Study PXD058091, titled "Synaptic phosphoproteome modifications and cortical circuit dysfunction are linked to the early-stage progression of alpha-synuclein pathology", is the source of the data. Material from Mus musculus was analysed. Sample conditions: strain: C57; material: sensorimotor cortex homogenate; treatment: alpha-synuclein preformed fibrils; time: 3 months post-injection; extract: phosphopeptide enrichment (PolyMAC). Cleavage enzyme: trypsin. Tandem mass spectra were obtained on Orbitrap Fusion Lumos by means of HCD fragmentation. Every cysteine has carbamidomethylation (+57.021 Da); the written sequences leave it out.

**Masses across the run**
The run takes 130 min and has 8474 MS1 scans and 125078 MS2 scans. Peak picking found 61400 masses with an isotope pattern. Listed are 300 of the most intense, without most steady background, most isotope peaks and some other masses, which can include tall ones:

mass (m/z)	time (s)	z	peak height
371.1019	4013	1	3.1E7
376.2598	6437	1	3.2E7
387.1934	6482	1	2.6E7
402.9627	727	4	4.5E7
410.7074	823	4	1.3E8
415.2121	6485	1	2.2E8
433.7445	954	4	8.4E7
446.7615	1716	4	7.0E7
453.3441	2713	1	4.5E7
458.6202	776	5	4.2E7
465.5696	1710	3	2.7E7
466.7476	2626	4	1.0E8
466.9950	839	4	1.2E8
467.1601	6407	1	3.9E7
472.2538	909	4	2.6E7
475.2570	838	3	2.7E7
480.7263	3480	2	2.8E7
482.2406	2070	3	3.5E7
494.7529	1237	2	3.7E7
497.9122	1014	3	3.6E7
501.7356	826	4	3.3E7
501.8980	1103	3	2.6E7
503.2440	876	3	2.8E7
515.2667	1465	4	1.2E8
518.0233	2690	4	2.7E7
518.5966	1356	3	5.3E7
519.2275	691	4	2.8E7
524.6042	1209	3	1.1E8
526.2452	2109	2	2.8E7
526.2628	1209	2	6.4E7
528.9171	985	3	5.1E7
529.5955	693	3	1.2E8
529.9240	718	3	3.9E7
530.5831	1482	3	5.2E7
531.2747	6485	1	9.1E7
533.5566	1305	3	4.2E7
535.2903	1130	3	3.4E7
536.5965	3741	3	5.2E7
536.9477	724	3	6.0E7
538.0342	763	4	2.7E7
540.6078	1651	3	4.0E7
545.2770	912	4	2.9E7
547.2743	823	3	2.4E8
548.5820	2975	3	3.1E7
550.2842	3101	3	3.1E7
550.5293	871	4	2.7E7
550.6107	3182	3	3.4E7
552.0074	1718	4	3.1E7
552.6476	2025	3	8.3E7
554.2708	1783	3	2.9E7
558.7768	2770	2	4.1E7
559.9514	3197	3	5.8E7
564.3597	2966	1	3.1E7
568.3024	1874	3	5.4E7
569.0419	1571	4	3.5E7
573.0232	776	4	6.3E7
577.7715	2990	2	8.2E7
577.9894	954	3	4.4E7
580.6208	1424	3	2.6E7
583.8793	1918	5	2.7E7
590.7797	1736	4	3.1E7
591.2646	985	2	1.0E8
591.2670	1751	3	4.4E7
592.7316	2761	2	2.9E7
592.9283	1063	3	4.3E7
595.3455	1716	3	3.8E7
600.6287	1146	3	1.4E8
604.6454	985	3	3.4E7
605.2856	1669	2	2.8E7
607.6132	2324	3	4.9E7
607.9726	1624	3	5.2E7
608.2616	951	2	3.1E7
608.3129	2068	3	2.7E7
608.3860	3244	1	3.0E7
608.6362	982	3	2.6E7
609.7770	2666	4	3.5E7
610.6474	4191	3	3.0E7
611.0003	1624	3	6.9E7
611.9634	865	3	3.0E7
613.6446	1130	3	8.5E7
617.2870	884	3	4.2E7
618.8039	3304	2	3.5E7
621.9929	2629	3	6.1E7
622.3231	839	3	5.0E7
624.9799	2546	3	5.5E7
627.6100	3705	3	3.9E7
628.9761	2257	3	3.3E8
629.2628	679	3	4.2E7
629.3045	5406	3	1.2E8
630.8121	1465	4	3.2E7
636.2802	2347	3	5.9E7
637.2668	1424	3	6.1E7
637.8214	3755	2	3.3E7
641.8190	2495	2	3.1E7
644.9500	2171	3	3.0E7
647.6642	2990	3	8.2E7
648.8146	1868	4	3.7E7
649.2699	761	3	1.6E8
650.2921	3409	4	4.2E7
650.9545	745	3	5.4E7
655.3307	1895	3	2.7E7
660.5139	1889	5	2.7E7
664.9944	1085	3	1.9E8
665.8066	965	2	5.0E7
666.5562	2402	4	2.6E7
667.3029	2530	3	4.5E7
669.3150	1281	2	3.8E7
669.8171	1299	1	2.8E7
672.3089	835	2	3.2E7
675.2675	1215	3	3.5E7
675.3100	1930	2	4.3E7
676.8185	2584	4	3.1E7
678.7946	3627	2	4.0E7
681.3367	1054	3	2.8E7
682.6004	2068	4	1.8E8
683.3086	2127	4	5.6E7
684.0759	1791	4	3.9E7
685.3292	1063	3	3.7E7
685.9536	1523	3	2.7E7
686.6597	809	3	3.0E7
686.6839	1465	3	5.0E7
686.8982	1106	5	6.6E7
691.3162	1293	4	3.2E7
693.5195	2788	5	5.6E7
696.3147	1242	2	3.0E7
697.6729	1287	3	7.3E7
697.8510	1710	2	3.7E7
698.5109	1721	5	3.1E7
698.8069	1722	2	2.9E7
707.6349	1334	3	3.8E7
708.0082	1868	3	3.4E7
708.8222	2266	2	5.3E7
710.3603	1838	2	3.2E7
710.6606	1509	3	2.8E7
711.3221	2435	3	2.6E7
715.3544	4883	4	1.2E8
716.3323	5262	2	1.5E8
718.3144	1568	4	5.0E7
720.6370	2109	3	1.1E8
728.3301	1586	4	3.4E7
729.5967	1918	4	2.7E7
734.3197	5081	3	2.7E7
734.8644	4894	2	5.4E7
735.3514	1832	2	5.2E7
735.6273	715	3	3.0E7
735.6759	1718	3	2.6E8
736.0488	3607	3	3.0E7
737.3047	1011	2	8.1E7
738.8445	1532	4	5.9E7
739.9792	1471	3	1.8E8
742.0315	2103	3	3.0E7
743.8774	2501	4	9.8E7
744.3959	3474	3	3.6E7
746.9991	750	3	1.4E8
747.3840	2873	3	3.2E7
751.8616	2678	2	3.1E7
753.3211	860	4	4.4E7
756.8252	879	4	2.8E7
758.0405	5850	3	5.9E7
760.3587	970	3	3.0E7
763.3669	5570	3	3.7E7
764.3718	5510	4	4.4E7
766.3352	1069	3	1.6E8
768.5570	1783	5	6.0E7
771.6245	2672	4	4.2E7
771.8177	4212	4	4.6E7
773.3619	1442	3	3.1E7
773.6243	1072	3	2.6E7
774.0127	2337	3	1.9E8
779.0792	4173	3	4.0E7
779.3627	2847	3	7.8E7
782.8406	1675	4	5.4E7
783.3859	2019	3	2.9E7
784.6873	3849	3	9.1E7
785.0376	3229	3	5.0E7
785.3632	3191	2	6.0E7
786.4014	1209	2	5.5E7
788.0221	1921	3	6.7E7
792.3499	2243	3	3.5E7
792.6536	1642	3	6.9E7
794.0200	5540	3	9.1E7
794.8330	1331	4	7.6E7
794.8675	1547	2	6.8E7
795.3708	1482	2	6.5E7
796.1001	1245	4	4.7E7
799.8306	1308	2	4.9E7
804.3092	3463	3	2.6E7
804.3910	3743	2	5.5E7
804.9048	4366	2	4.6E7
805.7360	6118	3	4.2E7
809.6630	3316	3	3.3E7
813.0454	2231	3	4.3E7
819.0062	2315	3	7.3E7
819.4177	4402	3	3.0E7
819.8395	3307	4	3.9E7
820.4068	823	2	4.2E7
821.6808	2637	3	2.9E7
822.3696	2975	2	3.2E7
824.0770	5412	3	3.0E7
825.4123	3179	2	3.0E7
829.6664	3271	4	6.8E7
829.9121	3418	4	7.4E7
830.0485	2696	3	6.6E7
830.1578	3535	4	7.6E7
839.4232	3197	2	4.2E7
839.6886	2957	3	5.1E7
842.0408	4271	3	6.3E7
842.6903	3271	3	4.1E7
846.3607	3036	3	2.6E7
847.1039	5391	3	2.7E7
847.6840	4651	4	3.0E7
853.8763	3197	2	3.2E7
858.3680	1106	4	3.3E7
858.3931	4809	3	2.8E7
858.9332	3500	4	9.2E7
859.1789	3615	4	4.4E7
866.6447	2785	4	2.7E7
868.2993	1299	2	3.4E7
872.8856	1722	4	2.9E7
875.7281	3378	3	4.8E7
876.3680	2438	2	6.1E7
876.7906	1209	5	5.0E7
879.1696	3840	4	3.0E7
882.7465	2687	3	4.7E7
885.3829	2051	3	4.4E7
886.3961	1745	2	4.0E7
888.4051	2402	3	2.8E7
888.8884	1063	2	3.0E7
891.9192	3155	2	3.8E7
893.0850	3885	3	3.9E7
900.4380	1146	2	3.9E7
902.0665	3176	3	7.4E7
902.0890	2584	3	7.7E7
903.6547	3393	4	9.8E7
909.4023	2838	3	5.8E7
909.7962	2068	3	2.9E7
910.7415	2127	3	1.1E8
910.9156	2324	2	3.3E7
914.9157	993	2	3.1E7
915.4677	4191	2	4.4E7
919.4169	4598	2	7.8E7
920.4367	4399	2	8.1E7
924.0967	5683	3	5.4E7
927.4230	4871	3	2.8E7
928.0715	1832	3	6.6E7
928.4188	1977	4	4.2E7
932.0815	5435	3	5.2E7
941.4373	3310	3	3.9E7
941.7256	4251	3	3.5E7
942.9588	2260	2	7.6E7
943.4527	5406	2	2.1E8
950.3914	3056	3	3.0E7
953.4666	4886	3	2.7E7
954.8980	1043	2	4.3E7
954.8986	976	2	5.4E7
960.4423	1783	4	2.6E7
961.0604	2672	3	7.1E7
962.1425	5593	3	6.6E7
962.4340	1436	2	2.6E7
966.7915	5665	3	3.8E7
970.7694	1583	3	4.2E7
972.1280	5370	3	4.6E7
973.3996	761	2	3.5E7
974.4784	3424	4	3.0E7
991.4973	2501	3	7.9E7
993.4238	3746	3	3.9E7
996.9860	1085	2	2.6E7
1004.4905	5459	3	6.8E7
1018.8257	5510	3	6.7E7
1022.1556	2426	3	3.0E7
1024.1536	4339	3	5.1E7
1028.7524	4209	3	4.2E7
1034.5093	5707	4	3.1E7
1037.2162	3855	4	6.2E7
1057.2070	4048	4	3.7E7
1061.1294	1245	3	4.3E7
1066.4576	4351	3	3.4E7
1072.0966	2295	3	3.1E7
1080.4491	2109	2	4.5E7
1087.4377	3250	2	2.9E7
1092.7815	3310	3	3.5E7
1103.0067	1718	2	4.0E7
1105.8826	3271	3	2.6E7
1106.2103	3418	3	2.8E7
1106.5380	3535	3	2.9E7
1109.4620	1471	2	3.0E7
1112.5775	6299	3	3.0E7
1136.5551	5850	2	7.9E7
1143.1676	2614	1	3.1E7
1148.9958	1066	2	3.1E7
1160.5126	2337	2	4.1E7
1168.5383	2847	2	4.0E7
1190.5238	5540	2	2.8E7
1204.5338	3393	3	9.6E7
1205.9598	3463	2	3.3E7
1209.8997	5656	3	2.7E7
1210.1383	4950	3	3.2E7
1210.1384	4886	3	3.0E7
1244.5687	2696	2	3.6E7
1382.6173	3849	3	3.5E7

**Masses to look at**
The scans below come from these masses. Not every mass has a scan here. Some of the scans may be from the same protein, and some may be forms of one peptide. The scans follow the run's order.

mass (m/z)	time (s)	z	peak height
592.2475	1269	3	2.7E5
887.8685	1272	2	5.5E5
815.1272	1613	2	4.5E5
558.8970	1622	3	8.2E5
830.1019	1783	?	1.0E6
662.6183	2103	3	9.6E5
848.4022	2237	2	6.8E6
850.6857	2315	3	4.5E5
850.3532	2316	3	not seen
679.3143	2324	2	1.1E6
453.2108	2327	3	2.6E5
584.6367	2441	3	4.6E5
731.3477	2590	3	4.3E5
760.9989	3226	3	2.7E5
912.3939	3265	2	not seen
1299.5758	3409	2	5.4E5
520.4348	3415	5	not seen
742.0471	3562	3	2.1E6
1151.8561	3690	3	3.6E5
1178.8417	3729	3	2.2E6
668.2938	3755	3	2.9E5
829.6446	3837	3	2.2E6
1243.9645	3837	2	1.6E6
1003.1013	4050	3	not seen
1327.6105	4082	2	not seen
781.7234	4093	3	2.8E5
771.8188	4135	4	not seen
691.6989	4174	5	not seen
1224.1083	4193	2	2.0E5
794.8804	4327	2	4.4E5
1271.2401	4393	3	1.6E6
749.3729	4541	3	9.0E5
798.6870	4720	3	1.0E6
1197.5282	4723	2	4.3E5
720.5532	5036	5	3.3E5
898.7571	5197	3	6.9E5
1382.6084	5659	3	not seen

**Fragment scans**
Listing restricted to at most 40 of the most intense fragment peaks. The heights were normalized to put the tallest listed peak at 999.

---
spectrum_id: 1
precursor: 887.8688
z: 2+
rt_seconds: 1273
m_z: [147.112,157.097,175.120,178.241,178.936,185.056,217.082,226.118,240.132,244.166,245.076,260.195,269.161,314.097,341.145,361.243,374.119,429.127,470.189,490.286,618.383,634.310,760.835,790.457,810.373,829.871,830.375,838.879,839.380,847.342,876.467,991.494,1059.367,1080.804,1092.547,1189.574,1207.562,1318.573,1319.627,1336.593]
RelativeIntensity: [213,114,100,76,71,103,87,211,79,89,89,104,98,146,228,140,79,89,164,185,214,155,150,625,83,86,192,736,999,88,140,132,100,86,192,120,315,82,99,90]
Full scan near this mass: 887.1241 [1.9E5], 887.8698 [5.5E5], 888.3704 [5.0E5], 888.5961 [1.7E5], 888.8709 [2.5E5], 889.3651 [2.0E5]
Assignments:
- y1, 147.112
- b2, 157.097
- internal DT, 217.082
- b3-H3PO4, 226.118
- internal DE, 245.076
- y2, 260.195
- b4-H3PO4, 341.145
- y3, 361.243
- internal DEE, 374.119
- b5-H3PO4, 470.189
- y4, 490.286
- y5, 618.383
- y13-H3PO4++, 760.835
- y14-H3PO4++, 810.373
- precursor-H3PO4++, 838.879
- precursor-H3PO4++ 13C, 839.380
- y7, 876.467
- y8, 991.494
- b10-H3PO4, 1059.367
- y9, 1092.547
- y10-H2O, 1189.574
- y10, 1207.562
- y11, 1336.593
Interpretation: GVS(ph)DEDTDEEKETLK (confidence 0.99)

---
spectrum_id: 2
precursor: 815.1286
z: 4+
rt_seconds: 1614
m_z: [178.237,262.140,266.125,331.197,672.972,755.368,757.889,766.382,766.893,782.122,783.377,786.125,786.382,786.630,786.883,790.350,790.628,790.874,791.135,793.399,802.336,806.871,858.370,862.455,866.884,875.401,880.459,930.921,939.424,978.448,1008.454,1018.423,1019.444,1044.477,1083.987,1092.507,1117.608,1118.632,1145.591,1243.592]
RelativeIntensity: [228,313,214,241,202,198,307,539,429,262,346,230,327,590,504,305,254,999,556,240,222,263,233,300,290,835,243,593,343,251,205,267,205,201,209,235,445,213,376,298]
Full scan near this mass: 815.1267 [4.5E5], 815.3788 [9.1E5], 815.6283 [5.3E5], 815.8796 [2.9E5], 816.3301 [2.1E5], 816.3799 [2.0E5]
Assignments:
- y2, 262.140
- b16++, 783.377
- y15++, 790.350
- precursor-H3PO4++++, 790.628
- y17-NH3++, 866.884
- y17++, 875.401
- b10-H3PO4, 880.459
- y18-NH3++, 930.921
- y18++, 939.424
- b10, 978.448
- y9, 1018.423
- b13-H3PO4, 1145.591
- b13, 1243.592
Interpretation: GSS(ph)PIRGVSGPPAHQGLGGPGHRPSSHCGMDK (confidence 0.60); or GSSPIRGVS(ph)GPPAHQGLGGPGHRPSSHCGMDK (confidence 0.15); or GS(ph)SPIRGVSGPPAHQGLGGPGHRPSSHCGMDK (confidence 0.15)
Localization is not certain.

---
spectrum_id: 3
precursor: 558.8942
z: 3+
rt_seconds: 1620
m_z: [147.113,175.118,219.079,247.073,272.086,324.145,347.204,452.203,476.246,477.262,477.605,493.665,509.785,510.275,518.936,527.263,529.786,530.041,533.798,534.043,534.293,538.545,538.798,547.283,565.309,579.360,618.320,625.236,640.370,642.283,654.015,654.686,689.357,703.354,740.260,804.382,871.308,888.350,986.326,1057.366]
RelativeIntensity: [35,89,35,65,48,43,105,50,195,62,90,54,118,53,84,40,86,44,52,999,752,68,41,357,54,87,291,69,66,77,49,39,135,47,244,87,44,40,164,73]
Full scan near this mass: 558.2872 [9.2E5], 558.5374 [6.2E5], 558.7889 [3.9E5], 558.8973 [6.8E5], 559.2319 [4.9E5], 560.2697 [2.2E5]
Assignments:
- y1, 175.118
- internal DM-CO, 219.079
- internal DM, 247.073
- y3, 347.204
- y4, 476.246
- b8++, 493.665
- y5, 547.283
- y6, 618.320
- b5, 625.236
- b6-H3PO4, 642.283
- y7, 689.357
- b6, 740.260
- y8, 804.382
- b7, 871.308
- b8-H3PO4, 888.350
- b8, 986.326
- b9, 1057.366
Interpretation: SRS(ph)DVDMDAAAEATR (confidence 0.55); or S(ph)RSDVDMDAAAEATR (confidence 0.35)
Localization is not certain.

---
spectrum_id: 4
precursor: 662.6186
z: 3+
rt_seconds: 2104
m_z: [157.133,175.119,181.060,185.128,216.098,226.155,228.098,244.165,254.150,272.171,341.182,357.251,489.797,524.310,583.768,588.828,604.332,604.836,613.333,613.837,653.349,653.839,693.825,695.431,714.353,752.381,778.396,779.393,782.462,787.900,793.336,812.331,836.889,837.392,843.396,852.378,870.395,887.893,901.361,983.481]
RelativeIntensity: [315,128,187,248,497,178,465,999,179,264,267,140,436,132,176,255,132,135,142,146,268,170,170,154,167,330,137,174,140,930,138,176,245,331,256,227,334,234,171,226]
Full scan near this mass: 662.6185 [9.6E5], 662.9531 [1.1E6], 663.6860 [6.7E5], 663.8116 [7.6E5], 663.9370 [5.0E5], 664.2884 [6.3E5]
Assignments:
- a2, 157.133
- b2, 185.128
- y2-H2O, 226.155
- y2, 244.165
- b3-H2O, 254.150
- y3, 357.251
- y6, 778.396
- y15-H3PO4++, 852.378
- y16-H3PO4++, 887.893
- y15++, 901.361
Interpretation: IASETHSEGS(ph)EYEELPK (confidence 0.40); or IASETHS(ph)EGSEYEELPK (confidence 0.30); or IAS(ph)ETHSEGSEYEELPK (confidence 0.15); or IASET(ph)HSEGSEYEELPK (confidence 0.10)
Localization is not certain.

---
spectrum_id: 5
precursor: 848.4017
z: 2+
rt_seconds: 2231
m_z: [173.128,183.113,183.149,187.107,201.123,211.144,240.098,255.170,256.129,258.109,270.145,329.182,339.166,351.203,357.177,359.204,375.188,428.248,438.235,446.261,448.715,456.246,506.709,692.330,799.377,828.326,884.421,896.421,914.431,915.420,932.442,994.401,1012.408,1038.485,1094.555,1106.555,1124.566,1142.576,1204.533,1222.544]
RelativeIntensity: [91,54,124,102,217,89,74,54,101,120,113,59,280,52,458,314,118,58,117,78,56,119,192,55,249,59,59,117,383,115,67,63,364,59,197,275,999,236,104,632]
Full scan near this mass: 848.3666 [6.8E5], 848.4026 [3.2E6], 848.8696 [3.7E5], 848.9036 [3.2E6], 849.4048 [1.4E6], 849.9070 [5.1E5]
Assignments:
- a2, 173.128
- b2-H2O, 183.113
- internal PL-CO, 183.149
- internal SV, 187.107
- b2, 201.123
- internal PL, 211.144
- b3-H2O, 270.145
- b4-H2O, 357.177
- y3, 359.204
- b4, 375.188
- b5-H2O, 456.246
- y10++, 506.709
- y8, 828.326
- y10-H3PO4, 914.431
- y10-H2O, 994.401
- y10, 1012.408
- y12-H3PO4, 1124.566
- y12-H2O, 1204.533
- y12, 1222.544
Interpretation: VTSSVPLPSGGTSS(ph)PSR (confidence 0.70); or VTSSVPLPSGGTS(ph)SPSR (confidence 0.10); or VTSSVPLPSGGT(ph)SSPSR (confidence 0.05)
Localization is not certain.

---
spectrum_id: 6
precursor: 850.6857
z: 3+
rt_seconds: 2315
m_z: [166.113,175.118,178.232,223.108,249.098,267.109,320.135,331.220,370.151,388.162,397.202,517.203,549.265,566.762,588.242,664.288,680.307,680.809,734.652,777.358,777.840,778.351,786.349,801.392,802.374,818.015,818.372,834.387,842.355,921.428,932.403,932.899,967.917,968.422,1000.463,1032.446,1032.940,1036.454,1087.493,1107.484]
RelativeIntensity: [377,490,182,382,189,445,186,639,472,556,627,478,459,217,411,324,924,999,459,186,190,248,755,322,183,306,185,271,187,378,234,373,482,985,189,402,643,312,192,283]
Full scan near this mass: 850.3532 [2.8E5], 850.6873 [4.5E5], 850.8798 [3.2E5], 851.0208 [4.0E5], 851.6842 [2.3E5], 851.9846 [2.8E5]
Assignments:
- y1, 175.118
- y4-NH3++, 223.108
- y5, 549.265
- y6, 664.288
- b7-H3PO4, 786.349
- y8, 834.387
- y9, 921.428
- b9-H3PO4, 1000.463
- y10, 1036.454
- b10-H3PO4, 1087.493
- y11, 1107.484
Interpretation: T(ph)CEGRLSVDSQEADSGLDSGTER picked at isotope +1 (confidence 0.80); or TCEGRLS(ph)VDSQEADSGLDSGTER picked at isotope +1 (confidence 0.05)
Localization is not certain.

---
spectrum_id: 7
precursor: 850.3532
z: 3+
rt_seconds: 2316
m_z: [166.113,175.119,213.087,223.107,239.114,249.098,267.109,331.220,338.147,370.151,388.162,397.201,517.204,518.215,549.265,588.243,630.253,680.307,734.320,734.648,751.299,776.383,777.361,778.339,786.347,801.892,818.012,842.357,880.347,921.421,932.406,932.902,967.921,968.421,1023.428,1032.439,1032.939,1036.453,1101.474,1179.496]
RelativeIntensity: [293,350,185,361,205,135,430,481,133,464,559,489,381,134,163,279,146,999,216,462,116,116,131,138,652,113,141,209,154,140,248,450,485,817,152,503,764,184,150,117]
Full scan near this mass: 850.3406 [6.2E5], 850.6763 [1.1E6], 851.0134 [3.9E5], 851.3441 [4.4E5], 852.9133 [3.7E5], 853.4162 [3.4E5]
Assignments:
- y1, 175.119
- y4-NH3++, 223.107
- y5, 549.265
- y7, 777.361
- b7-H3PO4, 786.347
- y9, 921.421
- y10, 1036.453
Interpretation: T(ph)CEGRLSVDSQEADSGLDSGTER (confidence 0.80); or TCEGRLS(ph)VDSQEADSGLDSGTER (confidence 0.05)
Localization is not certain.

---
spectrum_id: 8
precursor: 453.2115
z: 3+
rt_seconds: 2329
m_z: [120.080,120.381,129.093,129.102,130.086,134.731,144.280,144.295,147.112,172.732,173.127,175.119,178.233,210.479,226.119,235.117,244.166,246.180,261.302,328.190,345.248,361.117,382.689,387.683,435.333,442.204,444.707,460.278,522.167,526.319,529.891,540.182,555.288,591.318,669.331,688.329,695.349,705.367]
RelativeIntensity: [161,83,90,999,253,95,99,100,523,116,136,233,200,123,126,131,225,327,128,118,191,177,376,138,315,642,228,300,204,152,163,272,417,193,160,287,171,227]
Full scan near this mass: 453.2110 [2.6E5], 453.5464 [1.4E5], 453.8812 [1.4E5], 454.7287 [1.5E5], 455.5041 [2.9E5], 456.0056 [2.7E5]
Assignments:
- y1-H2O, 129.102
- y1-NH3, 130.086
- y1, 147.112
- y3++, 173.127
- y2, 246.180
- y3, 345.248
- internal NMD, 361.117
- b4-H3PO4, 442.204
- y4, 460.278
- b4-H2O, 522.167
- b4, 540.182
- b5-H3PO4, 555.288
- y5, 591.318
- b6-H3PO4, 669.331
- y6-NH3, 688.329
- y6, 705.367
Interpretation: S(ph)RESLNMDVVK (confidence 0.85); or SRES(ph)LNMDVVK (confidence 0.15)
Localization is not certain.

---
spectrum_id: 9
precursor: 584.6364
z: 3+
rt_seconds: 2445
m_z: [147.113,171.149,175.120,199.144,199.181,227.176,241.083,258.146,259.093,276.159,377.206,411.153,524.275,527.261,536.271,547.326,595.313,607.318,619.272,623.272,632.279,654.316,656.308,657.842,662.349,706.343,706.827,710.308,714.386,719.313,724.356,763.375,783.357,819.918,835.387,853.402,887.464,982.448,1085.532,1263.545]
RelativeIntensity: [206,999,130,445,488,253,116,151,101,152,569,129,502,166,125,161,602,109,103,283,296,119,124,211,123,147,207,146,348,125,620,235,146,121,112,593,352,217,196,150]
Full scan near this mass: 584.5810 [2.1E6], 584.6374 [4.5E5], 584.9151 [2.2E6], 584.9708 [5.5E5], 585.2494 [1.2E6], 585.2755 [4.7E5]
Assignments:
- y1, 175.120
- a2, 199.181
- b2, 227.176
- y5, 547.326
- y11-H3PO4++, 607.318
- y11++, 656.308
- y12-H3PO4++, 657.842
- y6, 662.349
- y12++, 706.827
- y13-H3PO4++, 714.386
- y13++, 763.375
- y14++, 819.918
- y8, 887.464
- y10-H3PO4, 1085.532
Interpretation: ILITKES(ph)PQDSAITR (confidence 0.99)

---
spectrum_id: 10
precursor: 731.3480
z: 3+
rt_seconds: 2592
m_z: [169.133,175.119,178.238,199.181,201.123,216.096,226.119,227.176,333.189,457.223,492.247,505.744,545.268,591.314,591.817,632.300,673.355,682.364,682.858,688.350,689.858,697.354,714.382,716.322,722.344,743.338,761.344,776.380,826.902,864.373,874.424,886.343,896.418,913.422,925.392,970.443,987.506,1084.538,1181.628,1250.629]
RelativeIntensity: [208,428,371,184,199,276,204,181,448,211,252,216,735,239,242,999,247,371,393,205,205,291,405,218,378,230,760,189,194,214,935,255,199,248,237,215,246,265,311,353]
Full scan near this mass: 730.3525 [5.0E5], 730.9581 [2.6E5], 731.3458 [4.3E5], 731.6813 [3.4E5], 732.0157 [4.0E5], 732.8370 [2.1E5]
Assignments:
- y1, 175.119
- internal LL-CO, 199.181
- y4-NH3++, 216.096
- internal LL, 227.176
- y3, 333.189
- b9-H3PO4++, 457.223
- b10-H3PO4++, 505.744
- y5, 545.268
- y11++, 591.314
- y11++ 13C, 591.817
- y6, 632.300
- b7, 716.322
- y7-H2O, 743.338
- y7, 761.344
- y8, 874.424
- y9, 987.506
- y11, 1181.628
- y12-H3PO4, 1250.629
Interpretation: SDSQQAVKS(ph)PPLLESPDASR (confidence 0.95)

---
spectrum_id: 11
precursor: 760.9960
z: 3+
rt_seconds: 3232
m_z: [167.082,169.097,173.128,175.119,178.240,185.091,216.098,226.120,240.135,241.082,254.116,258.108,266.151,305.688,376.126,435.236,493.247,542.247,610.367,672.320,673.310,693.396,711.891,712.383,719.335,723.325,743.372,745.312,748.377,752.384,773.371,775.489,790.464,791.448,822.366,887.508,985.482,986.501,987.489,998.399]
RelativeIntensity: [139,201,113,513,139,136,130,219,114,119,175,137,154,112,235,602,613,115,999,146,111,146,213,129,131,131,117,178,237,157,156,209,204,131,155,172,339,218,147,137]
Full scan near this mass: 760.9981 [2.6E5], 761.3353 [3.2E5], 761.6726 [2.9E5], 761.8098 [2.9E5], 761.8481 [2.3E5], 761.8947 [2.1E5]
Assignments:
- internal SP-H2O, 167.082
- a2, 173.128
- y1, 175.119
- internal SP, 185.091
- internal PQ, 226.120
- internal AAD, 258.108
- y5++, 305.688
- internal PPT(ph), 376.126
- y8++, 493.247
- y9-NH3++, 542.247
- y5, 610.367
- y12++, 672.320
- y6-H2O, 773.371
- y7-H3PO4, 790.464
- y8-H3PO4, 887.508
- y8, 985.482
Interpretation: SLSPS(ph)PDSSTAADPPT(ph)PPQLR (confidence 0.40); or SLS(ph)PSPDSSTAADPPT(ph)PPQLR (confidence 0.25); or S(ph)LSPSPDSSTAADPPT(ph)PPQLR (confidence 0.10); or SLSPSPDS(ph)STAADPPT(ph)PPQLR (confidence 0.05); or anything else (confidence 0.20)
Localization is not certain.

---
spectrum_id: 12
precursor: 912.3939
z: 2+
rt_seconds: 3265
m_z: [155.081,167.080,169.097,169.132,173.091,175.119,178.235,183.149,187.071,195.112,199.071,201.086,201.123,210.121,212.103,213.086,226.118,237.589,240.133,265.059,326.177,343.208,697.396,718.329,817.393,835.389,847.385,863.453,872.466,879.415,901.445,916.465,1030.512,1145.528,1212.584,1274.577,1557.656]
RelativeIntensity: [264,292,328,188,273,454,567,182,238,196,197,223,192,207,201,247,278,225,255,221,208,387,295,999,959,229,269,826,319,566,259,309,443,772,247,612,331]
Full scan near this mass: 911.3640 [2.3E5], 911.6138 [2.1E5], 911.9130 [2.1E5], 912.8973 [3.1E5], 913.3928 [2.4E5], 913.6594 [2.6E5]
Assignments:
- internal PA, 169.097
- a2, 169.132
- y1, 175.119
- internal QP, 226.118
- internal PS(ph), 265.059
- y3-NH3, 326.177
- y3, 343.208
- y6, 718.329
- y7, 817.393
- y8, 916.465
- y9, 1030.512
- y10, 1145.528
- y11, 1274.577
Interpretation: VPS(ph)WEDNVVCSQPAR (confidence 0.98)

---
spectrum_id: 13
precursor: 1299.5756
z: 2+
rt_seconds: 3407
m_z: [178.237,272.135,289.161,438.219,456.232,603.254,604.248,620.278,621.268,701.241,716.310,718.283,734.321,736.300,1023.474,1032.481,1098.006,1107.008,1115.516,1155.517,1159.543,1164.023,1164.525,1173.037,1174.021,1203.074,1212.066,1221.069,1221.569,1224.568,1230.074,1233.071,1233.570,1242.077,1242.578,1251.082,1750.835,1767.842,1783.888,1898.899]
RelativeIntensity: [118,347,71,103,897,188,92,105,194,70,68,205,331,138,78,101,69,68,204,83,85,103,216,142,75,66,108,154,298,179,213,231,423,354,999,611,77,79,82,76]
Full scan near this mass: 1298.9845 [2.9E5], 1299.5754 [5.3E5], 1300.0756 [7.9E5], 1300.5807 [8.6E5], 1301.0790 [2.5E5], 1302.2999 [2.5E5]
Assignments:
- b2, 272.135
- y4-H2O, 438.219
- y4, 456.232
- b5-H2O, 603.254
- b5, 621.268
- y6-H2O, 716.310
- b6-H2O, 718.283
- y6, 734.321
- b6, 736.300
- y20-NH3++, 1155.517
- y20++, 1164.023
- y20++ 13C, 1164.525
Interpretation: RDSFDDRGPS(ph)LNPVLDYDHGSR (confidence 0.35); or RDS(ph)FDDRGPSLNPVLDYDHGSR (confidence 0.20); or anything else (confidence 0.45)
Localization is not certain.

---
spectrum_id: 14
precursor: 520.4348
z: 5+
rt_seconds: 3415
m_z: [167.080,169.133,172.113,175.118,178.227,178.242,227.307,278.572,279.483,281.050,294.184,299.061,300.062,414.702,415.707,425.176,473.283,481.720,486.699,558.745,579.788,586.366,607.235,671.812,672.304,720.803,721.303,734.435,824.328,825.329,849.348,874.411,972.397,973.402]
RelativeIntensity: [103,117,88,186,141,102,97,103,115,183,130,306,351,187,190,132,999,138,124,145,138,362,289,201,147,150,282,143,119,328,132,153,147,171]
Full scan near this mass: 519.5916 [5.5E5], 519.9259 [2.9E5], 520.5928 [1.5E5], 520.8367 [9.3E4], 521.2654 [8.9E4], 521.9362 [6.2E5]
Assignments:
- y1, 175.118
- y7++, 425.176
- y8++, 481.720
- y10++, 579.788
- b10++, 607.235
- b12-H3PO4++, 671.812
- b12++, 720.803
- y7, 849.348
Interpretation: RDS(ph)FDDRGPSLNPVLDYDHGSR (confidence 0.45); or RDSFDDRGPS(ph)LNPVLDYDHGSR (confidence 0.15); or anything else (confidence 0.40)
Localization is not certain.

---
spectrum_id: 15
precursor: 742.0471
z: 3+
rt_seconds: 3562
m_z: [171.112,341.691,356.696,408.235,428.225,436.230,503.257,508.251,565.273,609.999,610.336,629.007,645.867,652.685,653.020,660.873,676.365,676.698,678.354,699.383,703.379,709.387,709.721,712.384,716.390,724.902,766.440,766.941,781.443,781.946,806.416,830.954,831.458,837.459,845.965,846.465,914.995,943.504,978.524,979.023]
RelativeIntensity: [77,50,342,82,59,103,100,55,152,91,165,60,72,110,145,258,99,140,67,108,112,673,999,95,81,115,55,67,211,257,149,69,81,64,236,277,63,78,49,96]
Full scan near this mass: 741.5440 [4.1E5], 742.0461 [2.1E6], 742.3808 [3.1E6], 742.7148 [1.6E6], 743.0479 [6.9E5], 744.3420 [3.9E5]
Assignments:
- b2, 171.112
- y6-H3PO4++, 356.696
- a5, 408.235
- y4-H3PO4, 428.225
- b5, 436.230
- internal HELQ, 508.251
- b6, 565.273
- y12-H3PO4++, 660.873
- b7, 678.354
- precursor-H3PO4+++, 709.387
- precursor-H3PO4+++ 13C, 709.721
- y6-H3PO4, 712.384
- y13-H3PO4++, 724.902
- y14-H3PO4++, 781.443
- y14-H3PO4++ 13C, 781.946
- b8, 806.416
- y15-H3PO4++, 845.965
- y15-H3PO4++ 13C, 846.465
- y18-H3PO4++, 978.524
- y18-H3PO4++ 13C, 979.023
Interpretation: VAAGHELQPLAIVDQRPS(ph)SR (confidence 0.50); or VAAGHELQPLAIVDQRPSS(ph)R (confidence 0.40)
Localization is not certain.

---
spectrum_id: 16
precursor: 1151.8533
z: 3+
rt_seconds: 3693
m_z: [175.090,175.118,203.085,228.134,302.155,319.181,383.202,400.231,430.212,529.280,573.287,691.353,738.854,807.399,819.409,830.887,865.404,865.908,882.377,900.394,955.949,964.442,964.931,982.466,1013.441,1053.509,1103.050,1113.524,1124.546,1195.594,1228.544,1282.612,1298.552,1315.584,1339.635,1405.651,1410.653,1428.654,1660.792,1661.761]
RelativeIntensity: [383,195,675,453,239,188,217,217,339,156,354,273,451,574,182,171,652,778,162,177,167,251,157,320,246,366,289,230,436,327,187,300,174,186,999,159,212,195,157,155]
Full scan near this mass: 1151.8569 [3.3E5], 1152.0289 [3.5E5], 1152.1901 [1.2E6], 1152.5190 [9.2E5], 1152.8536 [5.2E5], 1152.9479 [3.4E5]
Assignments:
- a2, 175.090
- y1, 175.118
- b2, 203.085
- internal VQ, 228.134
- b3, 302.155
- y3-NH3, 383.202
- y3, 400.231
- b4, 430.212
- b5, 529.280
- y6, 691.353
- y14++, 738.854
- y7, 819.409
- y16++, 830.887
- y17-H3PO4++, 865.404
- y17-H3PO4++ 13C, 865.908
- y19-H3PO4++, 964.442
- y18++, 964.931
- y8, 982.466
- y19++, 1013.441
- y9, 1053.509
- y21++, 1113.524
- y10, 1124.546
- y11, 1195.594
- b11, 1228.544
- y12, 1282.612
- b12-NH3, 1298.552
- b12, 1315.584
- y13, 1339.635
- b13-H2O, 1410.653
- b13, 1428.654
- y16, 1660.792
Interpretation: AMVQVSDQTMHSIPTS(ph)PSHGSAAAYQGFSPQR (confidence 0.95)

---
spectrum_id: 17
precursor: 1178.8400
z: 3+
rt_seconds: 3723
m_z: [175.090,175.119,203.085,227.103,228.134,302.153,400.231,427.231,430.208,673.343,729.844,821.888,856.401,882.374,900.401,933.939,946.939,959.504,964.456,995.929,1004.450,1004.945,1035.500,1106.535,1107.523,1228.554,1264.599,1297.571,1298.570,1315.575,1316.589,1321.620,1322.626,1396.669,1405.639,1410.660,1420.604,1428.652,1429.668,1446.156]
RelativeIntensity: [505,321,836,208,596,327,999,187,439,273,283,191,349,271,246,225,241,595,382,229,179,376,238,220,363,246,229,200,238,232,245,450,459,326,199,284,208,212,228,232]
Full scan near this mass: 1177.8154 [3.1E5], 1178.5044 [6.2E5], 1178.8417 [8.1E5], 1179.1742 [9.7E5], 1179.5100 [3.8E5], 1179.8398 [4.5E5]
Assignments:
- a2, 175.090
- y1, 175.119
- b2, 203.085
- internal VQ, 228.134
- b3, 302.153
- y3, 400.231
- b4, 430.208
- y6-H3PO4, 673.343
- y14-H3PO4++, 729.844
- y16-H3PO4++, 821.888
- y8-H3PO4, 964.456
- y19-H3PO4++, 1004.450
- y19-H3PO4++ 13C, 1004.945
- y9-H3PO4, 1035.500
- y10-H3PO4, 1106.535
- b11, 1228.554
- y12-H3PO4, 1264.599
- b12-H2O, 1297.571
- b12-H2O 13C, 1298.570
- b12, 1315.575
- b12 13C, 1316.589
- y13-H3PO4, 1321.620
- y13-H3PO4 13C, 1322.626
- b13-H2O, 1410.660
- b13, 1428.652
- b13 13C, 1429.668
Interpretation: AMVQVSDQTMHSIPTS(ph)PSHGSAAAYQGFS(ph)PQR picked at isotope +1 (confidence 0.80); or AMVQVSDQTMHSIPT(ph)SPSHGSAAAYQGFS(ph)PQR picked at isotope +1 (confidence 0.15)
Localization is not certain.

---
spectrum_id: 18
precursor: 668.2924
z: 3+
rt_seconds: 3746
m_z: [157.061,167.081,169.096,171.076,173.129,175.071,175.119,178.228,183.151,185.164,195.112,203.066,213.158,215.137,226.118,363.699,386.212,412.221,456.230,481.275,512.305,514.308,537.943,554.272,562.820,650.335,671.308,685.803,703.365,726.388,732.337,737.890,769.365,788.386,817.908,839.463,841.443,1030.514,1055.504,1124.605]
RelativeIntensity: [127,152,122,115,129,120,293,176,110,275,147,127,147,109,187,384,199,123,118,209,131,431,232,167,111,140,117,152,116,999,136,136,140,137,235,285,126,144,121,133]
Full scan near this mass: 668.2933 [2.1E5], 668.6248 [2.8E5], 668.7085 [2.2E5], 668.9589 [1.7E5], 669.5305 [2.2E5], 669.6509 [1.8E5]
Assignments:
- a2, 175.071
- y1, 175.119
- b2, 203.066
- y6++, 363.699
- y3, 386.212
- y9++, 512.305
- y4, 514.308
- y10++, 562.820
- y6, 726.388
- y7, 839.463
Interpretation: SDSCS(ph)DFTAILPDKPNR (confidence 0.50); or SDS(ph)CSDFTAILPDKPNR (confidence 0.40); or S(ph)DSCSDFTAILPDKPNR (confidence 0.05)
Localization is not certain.

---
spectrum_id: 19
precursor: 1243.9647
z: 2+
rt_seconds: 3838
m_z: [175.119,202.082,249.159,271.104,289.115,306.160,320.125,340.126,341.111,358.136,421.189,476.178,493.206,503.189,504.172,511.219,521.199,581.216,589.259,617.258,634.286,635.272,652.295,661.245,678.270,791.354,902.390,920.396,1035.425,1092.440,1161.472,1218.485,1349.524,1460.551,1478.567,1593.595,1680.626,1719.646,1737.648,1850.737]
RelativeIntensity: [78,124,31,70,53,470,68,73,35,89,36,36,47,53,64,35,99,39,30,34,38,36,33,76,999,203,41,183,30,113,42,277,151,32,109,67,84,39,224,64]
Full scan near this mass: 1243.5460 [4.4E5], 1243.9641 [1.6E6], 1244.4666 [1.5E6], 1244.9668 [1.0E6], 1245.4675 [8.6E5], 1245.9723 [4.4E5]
Assignments:
- y1, 175.119
- b2, 202.082
- b3-H2O, 271.104
- b3, 289.115
- y2, 306.160
- b4-H2O, 358.136
- y3, 421.189
- b5-H2O, 521.199
- y4, 581.216
- b6-H2O, 634.286
- b6-NH3, 635.272
- b6, 652.295
- y5-NH3, 661.245
- y5, 678.270
- y6, 791.354
- y7-H2O, 902.390
- y7, 920.396
- y8, 1035.425
- y9, 1092.440
- y10-H3PO4, 1161.472
- y11-H3PO4, 1218.485
- y12-H3PO4, 1349.524
- y13-H3PO4, 1478.567
- y14-H3PO4, 1593.595
- y15-H3PO4, 1680.626
- y16-H3PO4, 1737.648
- y17-H3PO4, 1850.737
Interpretation: SNSSYLGSDEMGS(ph)GDELPCDMR (confidence 0.99)

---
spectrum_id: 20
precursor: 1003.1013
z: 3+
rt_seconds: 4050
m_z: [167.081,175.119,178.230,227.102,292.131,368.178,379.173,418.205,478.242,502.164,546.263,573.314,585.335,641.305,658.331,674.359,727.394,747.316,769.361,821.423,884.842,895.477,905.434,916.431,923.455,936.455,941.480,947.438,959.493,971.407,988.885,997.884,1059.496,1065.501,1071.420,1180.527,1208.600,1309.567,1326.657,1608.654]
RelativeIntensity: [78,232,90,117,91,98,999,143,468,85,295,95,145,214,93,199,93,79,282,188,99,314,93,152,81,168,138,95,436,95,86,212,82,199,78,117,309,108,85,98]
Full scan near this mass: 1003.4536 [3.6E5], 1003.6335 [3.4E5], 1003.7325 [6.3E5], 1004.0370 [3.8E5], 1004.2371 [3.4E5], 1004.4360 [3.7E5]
Assignments:
- y1, 175.119
- y3, 418.205
- internal PECD, 502.164
- y4, 546.263
- y5, 674.359
- y6, 821.423
- y14-H2O++, 884.842
- y7, 936.455
- y16-H2O++, 997.884
- y8, 1065.501
- y17-H2O++, 1071.420
- y9, 1180.527
- y10, 1309.567
- y13-H2O, 1608.654
Interpretation: FGIHVYQFPECDSDEDEDFKQQDR picked at isotope +3 (confidence 0.90)

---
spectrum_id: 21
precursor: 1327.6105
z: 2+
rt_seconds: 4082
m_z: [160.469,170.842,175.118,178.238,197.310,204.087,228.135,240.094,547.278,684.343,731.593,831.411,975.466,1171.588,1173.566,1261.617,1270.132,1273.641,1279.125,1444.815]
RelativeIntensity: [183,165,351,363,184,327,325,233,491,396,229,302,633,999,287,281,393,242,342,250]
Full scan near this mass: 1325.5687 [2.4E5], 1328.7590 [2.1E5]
Assignments:
- y1, 175.118
- internal LN, 228.135
- y5, 547.278
- y6, 684.343
- y7, 831.411
- y9, 975.466
- y11, 1171.588
Interpretation: ELLNSLGGESSGGTT(ph)PVGSFHTEAAR (confidence 0.30); or ELLNSLGGES(ph)SGGTTPVGSFHTEAAR (confidence 0.10); or ELLNSLGGESS(ph)GGTTPVGSFHTEAAR (confidence 0.10); or ELLNS(ph)LGGESSGGTTPVGSFHTEAAR (confidence 0.05); or anything else (confidence 0.45)
Localization is not certain.

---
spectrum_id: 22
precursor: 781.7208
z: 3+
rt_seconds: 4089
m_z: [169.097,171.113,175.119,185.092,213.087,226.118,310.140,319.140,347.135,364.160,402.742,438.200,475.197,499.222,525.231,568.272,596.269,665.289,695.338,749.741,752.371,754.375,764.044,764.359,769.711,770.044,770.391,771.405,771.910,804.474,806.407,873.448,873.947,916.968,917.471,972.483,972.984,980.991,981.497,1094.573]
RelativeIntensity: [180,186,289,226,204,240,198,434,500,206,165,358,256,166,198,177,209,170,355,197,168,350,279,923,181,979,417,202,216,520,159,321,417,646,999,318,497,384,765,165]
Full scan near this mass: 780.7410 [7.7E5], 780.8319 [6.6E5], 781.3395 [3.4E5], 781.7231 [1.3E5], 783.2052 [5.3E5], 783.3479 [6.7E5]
Assignments: nothing assigned
Interpretation: unassigned

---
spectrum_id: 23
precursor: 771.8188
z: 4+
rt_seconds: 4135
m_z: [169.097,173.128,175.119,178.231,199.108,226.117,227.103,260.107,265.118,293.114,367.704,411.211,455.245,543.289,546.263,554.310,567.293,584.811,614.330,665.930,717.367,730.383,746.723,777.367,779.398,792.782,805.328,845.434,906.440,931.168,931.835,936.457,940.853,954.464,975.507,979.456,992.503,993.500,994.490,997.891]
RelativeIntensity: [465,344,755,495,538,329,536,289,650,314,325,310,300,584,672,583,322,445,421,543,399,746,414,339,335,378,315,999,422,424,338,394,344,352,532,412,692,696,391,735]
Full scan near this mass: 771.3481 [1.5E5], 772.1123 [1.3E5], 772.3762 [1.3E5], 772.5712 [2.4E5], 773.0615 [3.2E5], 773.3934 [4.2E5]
Assignments:
- y1, 175.119
- y4-NH3++, 265.118
- y6++, 411.211
- b4, 455.245
- y4, 546.263
- b5, 554.310
- b6, 717.367
- b7, 845.434
- y7, 936.457
- b8, 992.503
- b8 13C, 993.500
- y16-H3PO4++, 997.891
Interpretation: FGIHVYQFPECDS(ph)DEDEDFKQQDR (confidence 0.90)

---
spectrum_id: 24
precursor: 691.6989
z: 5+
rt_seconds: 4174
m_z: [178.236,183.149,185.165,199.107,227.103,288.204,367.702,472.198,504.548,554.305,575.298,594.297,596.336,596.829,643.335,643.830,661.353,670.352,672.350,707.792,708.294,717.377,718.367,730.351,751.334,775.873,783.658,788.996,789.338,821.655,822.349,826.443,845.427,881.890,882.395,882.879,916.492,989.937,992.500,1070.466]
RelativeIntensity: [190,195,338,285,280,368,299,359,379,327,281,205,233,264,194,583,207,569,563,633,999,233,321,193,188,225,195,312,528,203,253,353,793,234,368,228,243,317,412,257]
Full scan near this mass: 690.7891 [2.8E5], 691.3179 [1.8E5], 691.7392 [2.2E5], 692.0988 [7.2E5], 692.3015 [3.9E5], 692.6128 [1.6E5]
Relative to scan 23, the neutral mass is about 370.21 Da heavier. Recurring here: that scan's b5, b6, b7 and b8. Shifted by that mass: scan 23's y4 to 916.492 (y7 here).
Assignments:
- b5, 554.305
- y9++, 596.336
- y5-NH3, 643.335
- b6, 717.377
- y11++, 718.367
- y12++, 775.873
- y19+++, 821.655
- b7, 845.427
- y7, 916.492
- y16-H3PO4++, 989.937
- b8, 992.500
Interpretation: FGIHVYQFPECDS(ph)DEDEDFKQQDRELK (confidence 0.90)

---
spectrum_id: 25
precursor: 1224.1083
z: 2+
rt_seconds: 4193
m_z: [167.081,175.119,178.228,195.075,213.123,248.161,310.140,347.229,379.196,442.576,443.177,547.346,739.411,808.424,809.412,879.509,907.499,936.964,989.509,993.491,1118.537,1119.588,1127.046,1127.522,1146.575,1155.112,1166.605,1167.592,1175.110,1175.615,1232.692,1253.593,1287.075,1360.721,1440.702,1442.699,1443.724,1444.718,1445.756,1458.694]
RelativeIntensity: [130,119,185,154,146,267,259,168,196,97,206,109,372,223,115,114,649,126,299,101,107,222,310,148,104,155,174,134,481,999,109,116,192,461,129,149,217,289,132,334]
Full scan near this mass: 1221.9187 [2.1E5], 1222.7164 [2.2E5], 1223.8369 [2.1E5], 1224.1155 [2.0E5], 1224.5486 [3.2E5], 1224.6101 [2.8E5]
Assignments:
- b2-H2O, 167.081
- y2, 248.161
- y3, 347.229
- internal EPSE, 443.177
- y5, 547.346
- b7, 739.411
- b8-H3PO4, 808.424
- b9-H3PO4, 907.499
- y9, 989.509
- precursor-H3PO4++, 1175.110
- precursor-H3PO4++ 13C, 1175.615
- b13-H3PO4, 1360.721
- b13-H2O, 1440.702
- b13, 1458.694
Interpretation: SPVLRADS(ph)VPNLEPSEESLVTK (confidence 0.70); or S(ph)PVLRADSVPNLEPSEESLVTK (confidence 0.20)
Localization is not certain.

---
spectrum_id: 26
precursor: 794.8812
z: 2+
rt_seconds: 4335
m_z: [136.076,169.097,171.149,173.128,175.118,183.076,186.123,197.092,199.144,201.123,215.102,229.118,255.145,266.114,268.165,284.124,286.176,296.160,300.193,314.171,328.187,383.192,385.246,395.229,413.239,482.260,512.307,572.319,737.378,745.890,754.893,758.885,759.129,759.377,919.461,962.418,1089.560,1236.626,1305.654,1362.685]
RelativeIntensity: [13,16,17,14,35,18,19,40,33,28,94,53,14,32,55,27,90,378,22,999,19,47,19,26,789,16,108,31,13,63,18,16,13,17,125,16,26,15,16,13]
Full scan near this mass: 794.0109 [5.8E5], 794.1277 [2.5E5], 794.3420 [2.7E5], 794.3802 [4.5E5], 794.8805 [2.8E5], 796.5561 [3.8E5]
Assignments:
- b2-NH3, 169.097
- y1, 175.118
- b2, 186.123
- b3-H3PO4, 255.145
- b6-H3PO4, 572.319
- precursor-H3PO4++, 745.890
- y8, 919.461
- y10, 1089.560
- y11, 1236.626
- y12-H3PO4, 1305.654
- y13-H3PO4, 1362.685
Interpretation: KGS(ph)FGLPGQSDFLR (confidence 0.90)

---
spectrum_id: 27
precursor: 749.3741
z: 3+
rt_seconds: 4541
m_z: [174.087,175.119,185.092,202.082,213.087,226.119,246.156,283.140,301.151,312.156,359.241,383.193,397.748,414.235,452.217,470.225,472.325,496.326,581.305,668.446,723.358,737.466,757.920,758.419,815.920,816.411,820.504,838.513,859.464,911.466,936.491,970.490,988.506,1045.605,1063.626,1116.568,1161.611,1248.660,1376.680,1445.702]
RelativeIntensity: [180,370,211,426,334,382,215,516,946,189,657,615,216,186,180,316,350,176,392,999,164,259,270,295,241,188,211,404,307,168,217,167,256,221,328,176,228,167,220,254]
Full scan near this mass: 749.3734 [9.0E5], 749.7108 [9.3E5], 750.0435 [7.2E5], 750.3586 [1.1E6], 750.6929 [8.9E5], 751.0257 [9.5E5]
Assignments:
- a2, 174.087
- y1, 175.119
- internal SP, 185.092
- b2, 202.082
- internal DP, 213.087
- internal PQ, 226.119
- y2, 246.156
- b3-H2O, 283.140
- b3, 301.151
- y3, 359.241
- internal DPGL, 383.193
- b4, 414.235
- internal PGLDS, 470.225
- y4, 472.325
- y10++, 581.305
- y6, 668.446
- y7-H3PO4, 737.466
- y15++, 815.920
- y8-H3PO4, 838.513
- y8, 936.491
- y10-H3PO4, 1063.626
- y10, 1161.611
Interpretation: NSVLSDPGLDSPQTS(ph)PVILAR (confidence 0.98)

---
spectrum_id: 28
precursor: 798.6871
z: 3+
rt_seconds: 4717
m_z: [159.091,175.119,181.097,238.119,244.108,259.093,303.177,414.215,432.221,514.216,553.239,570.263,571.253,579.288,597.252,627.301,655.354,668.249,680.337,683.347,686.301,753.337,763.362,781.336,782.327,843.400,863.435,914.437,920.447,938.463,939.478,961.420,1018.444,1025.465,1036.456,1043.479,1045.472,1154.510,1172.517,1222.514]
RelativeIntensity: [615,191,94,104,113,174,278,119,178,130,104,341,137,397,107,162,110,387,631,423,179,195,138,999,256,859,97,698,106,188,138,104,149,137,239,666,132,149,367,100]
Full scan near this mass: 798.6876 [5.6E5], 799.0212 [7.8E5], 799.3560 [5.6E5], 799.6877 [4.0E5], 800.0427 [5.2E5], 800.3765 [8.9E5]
Assignments:
- imm(W), 159.091
- y1, 175.119
- internal GW, 244.108
- internal EE, 259.093
- y3, 303.177
- y4-H2O, 414.215
- y4, 432.221
- b5-H3PO4, 570.263
- internal PTGWE, 571.253
- y5, 579.288
- b11-H3PO4++, 627.301
- b5, 668.249
- y6, 680.337
- b6-H3PO4, 683.347
- b6, 781.336
- y7, 843.400
- y8, 914.437
- b9-H3PO4, 938.463
- b8-H2O, 961.420
- b9-H2O, 1018.444
- y9-H2O, 1025.465
- b9, 1036.456
- y9, 1043.479
- y10-H2O, 1154.510
- y10, 1172.517
- b10, 1222.514
Interpretation: RQS(ph)TDLPTGWEEAYTFEGAR (confidence 0.70); or RQST(ph)DLPTGWEEAYTFEGAR (confidence 0.30)
Localization is not certain.

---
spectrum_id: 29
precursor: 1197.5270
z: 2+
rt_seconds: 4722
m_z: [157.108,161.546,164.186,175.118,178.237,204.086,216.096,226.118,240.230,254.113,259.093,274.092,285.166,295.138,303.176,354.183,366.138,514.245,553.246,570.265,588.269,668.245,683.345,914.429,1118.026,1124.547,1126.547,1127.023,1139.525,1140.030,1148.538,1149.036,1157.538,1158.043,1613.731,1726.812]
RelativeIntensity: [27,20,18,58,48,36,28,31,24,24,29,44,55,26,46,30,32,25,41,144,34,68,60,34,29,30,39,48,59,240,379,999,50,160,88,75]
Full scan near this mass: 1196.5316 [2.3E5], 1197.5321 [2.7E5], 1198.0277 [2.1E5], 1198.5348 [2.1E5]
Assignments:
- y1-H2O, 157.108
- y1, 175.118
- b2, 285.166
- y3, 303.176
- b3-H3PO4, 354.183
- b5-H3PO4, 570.265
- b5, 668.245
- b6-H3PO4, 683.345
- y8, 914.429
- b10-H3PO4, 1124.547
- precursor-H3PO4++, 1148.538
- precursor-H3PO4++ 13C, 1149.036
- y14, 1613.731
- y15, 1726.812
Interpretation: RQS(ph)TDLPTGWEEAYTFEGAR (confidence 0.75); or RQST(ph)DLPTGWEEAYTFEGAR (confidence 0.10)
Localization is not certain.

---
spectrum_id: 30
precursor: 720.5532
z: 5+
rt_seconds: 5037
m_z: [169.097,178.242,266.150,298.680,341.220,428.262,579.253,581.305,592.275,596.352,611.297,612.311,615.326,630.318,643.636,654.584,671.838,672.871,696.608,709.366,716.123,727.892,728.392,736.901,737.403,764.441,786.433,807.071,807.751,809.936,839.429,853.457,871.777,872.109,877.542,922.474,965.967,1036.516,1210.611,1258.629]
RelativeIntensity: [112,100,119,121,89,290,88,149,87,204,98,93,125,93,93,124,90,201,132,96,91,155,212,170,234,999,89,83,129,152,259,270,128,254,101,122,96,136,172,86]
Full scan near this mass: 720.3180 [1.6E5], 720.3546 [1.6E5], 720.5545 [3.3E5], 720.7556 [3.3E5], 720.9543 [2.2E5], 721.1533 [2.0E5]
Assignments:
- internal PAP, 266.150
- y6++, 298.680
- y4, 428.262
- y6, 596.352
- y14++, 672.871
- y15-H2O++, 727.892
- y15-NH3++, 728.392
- y15++, 736.901
- y15++ 13C, 737.403
- y8, 764.441
- y16++, 786.433
Interpretation: SS(ph)PQLDPLRKS(ph)PTMEQAVQTASAHLPAPAPVGR picked at isotope +1 (confidence 0.30); or S(ph)SPQLDPLRKS(ph)PTMEQAVQTASAHLPAPAPVGR picked at isotope +1 (confidence 0.10); or S(ph)S(ph)PQLDPLRKSPTMEQAVQTASAHLPAPAPVGR picked at isotope +1 (confidence 0.10); or anything else (confidence 0.50)
Localization is not certain.

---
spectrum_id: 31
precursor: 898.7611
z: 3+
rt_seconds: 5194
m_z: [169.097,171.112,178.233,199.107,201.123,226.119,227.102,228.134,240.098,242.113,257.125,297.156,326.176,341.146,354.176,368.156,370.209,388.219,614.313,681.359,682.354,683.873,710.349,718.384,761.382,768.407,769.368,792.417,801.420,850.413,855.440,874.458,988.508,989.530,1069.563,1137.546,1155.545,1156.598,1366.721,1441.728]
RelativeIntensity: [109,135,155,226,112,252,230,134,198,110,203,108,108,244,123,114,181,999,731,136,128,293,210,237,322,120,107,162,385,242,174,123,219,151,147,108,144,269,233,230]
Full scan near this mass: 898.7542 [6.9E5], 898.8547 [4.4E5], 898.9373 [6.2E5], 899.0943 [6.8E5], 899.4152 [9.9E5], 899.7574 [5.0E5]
Assignments:
- b2, 171.112
- b3, 228.134
- internal PGS, 242.113
- b4-H2O, 297.156
- internal PEN, 341.146
- y4-H2O, 370.209
- y4, 388.219
- y6, 614.313
- internal PENLNL, 681.359
- y7, 761.382
- y8, 874.458
- y9, 988.508
- b14-H3PO4, 1155.545
- y13, 1441.728
Interpretation: AVGSMPTAGSAGS(ph)VPENLNLFPEPGSK (confidence 0.30); or AVGSMPTAGS(ph)AGSVPENLNLFPEPGSK (confidence 0.20); or AVGSMPT(ph)AGSAGSVPENLNLFPEPGSK (confidence 0.20); or AVGS(ph)MPTAGSAGSVPENLNLFPEPGSK (confidence 0.15)
Localization is not certain.

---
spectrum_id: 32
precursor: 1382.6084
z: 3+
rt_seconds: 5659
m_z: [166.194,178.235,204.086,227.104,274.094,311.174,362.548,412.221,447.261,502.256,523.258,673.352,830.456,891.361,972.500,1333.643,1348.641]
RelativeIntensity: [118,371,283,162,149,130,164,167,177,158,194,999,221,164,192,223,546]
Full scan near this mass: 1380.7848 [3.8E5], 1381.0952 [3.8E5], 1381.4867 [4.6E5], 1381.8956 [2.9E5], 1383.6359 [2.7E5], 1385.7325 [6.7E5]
Assignments:
- internal PEGK, 412.221
- y4, 447.261
- b5, 523.258
- y6, 673.352
- y9, 972.500
Interpretation: RPPGDVLETFNFLENADDS(ph)DEEENDMIEGIPEGKDK picked at isotope +1 (confidence 0.35); or RPPGDVLET(ph)FNFLENADDSDEEENDMIEGIPEGKDK picked at isotope +1 (confidence 0.20); or anything else (confidence 0.45)
Localization is not certain.

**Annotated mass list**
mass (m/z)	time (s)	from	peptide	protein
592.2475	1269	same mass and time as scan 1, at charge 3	GVS(ph)DEDTDEEKETLK	Rabgap1
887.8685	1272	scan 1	GVS(ph)DEDTDEEKETLK	Rabgap1
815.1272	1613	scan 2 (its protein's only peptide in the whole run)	GSS(ph)PIRGVSGPPAHQGLGGPGHRPSSHCGMDK (site uncertain)	Tsc22d4 (rests on one peptide)
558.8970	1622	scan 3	SRS(ph)DVDMDAAAEATR (site uncertain)	Arhgef11
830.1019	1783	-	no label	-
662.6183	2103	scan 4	IASETHSEGS(ph)EYEELPK (site uncertain)	Prrc2b
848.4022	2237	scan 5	VTSSVPLPSGGTSS(ph)PSR (site uncertain)	Snx17
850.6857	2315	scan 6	T(ph)CEGRLSVDSQEADSGLDSGTER picked at isotope +1 (site uncertain)	Arhgef11
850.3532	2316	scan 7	T(ph)CEGRLSVDSQEADSGLDSGTER (site uncertain)	Arhgef11
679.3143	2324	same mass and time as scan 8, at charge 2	S(ph)RESLNMDVVK (site uncertain)	Klc1
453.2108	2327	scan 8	S(ph)RESLNMDVVK (site uncertain)	Klc1
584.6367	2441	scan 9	ILITKES(ph)PQDSAITR	Rabgap1
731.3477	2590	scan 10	SDSQQAVKS(ph)PPLLESPDASR	Snx17
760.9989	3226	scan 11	SLSPS(ph)PDSSTAADPPT(ph)PPQLR (only a guess)	Plekha5, if the peptide is right
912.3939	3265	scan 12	VPS(ph)WEDNVVCSQPAR	Tax1bp1
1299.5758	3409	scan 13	RDSFDDRGPS(ph)LNPVLDYDHGSR (only a guess)	Matr3, if the peptide is right
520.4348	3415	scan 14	RDS(ph)FDDRGPSLNPVLDYDHGSR (only a guess)	Matr3, if the peptide is right
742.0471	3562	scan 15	VAAGHELQPLAIVDQRPS(ph)SR (site uncertain)	Gja1
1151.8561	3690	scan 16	AMVQVSDQTMHSIPTS(ph)PSHGSAAAYQGFSPQR	Plekha5
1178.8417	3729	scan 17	AMVQVSDQTMHSIPTS(ph)PSHGSAAAYQGFS(ph)PQR picked at isotope +1 (site uncertain)	Plekha5
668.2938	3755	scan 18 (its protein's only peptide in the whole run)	SDSCS(ph)DFTAILPDKPNR (site uncertain)	Rgs8 (rests on one peptide)
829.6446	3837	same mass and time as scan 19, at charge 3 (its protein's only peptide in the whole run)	SNSSYLGSDEMGS(ph)GDELPCDMR	Prex1 (rests on one peptide)
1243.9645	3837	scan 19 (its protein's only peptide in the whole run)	SNSSYLGSDEMGS(ph)GDELPCDMR	Prex1 (rests on one peptide)
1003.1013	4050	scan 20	FGIHVYQFPECDSDEDEDFKQQDR picked at isotope +3	Septin5
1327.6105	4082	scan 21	ELLNSLGGESSGGTT(ph)PVGSFHTEAAR (only a guess)	Arhgef11, if the peptide is right
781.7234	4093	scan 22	no label	-
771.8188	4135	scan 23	FGIHVYQFPECDS(ph)DEDEDFKQQDR	Septin5
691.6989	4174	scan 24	FGIHVYQFPECDS(ph)DEDEDFKQQDRELK	Septin5
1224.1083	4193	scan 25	SPVLRADS(ph)VPNLEPSEESLVTK (site uncertain)	Lnpk
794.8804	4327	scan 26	KGS(ph)FGLPGQSDFLR	Pitpnm2
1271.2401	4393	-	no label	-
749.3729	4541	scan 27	NSVLSDPGLDSPQTS(ph)PVILAR	Arhgef11
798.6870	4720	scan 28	RQS(ph)TDLPTGWEEAYTFEGAR (site uncertain)	Plekha5
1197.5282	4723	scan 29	RQS(ph)TDLPTGWEEAYTFEGAR (site uncertain)	Plekha5
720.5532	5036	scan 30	SS(ph)PQLDPLRKS(ph)PTMEQAVQTASAHLPAPAPVGR picked at isotope +1 (only a guess)	Lsm14a, if the peptide is right
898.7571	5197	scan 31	AVGSMPTAGSAGS(ph)VPENLNLFPEPGSK (site uncertain)	Smap2
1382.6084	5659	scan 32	RPPGDVLETFNFLENADDS(ph)DEEENDMIEGIPEGKDK picked at isotope +1 (only a guess)	Strn3, if the peptide is right

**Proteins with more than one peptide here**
- Scans 1 and 9: 2 peptides of Rab GTPase-activating protein 1 (Rabgap1, A2AWA9). These scans cover residues 589-603 and 985-999 of its 1064 residues.
- Scans 3, 6, 7 and 27: 3 peptides of Rho guanine nucleotide exchange factor 11 (Arhgef11, Q68FM7). These scans cover residues 247-269, 281-301 and 663-677 of its 1552 residues. Scan 21 may belong here too.
- Scans 5 and 10: 2 peptides of Sorting nexin-17 (Snx17, Q8BVL3). These scans cover residues 323-339 and 407-426 of its 470 residues.
- Scans 16, 17, 28 and 29: 2 peptides of Pleckstrin homology domain containing, family A member 5 (Plekha5, E9Q6H8). These scans cover residues 54-73 and 535-566 of its 1269 residues. Scan 11 may belong here too.
- Scans 20, 23 and 24: 2 peptides of Septin-5 (Septin5, Q9Z2Q6). These scans cover residues 213-239 of its 369 residues.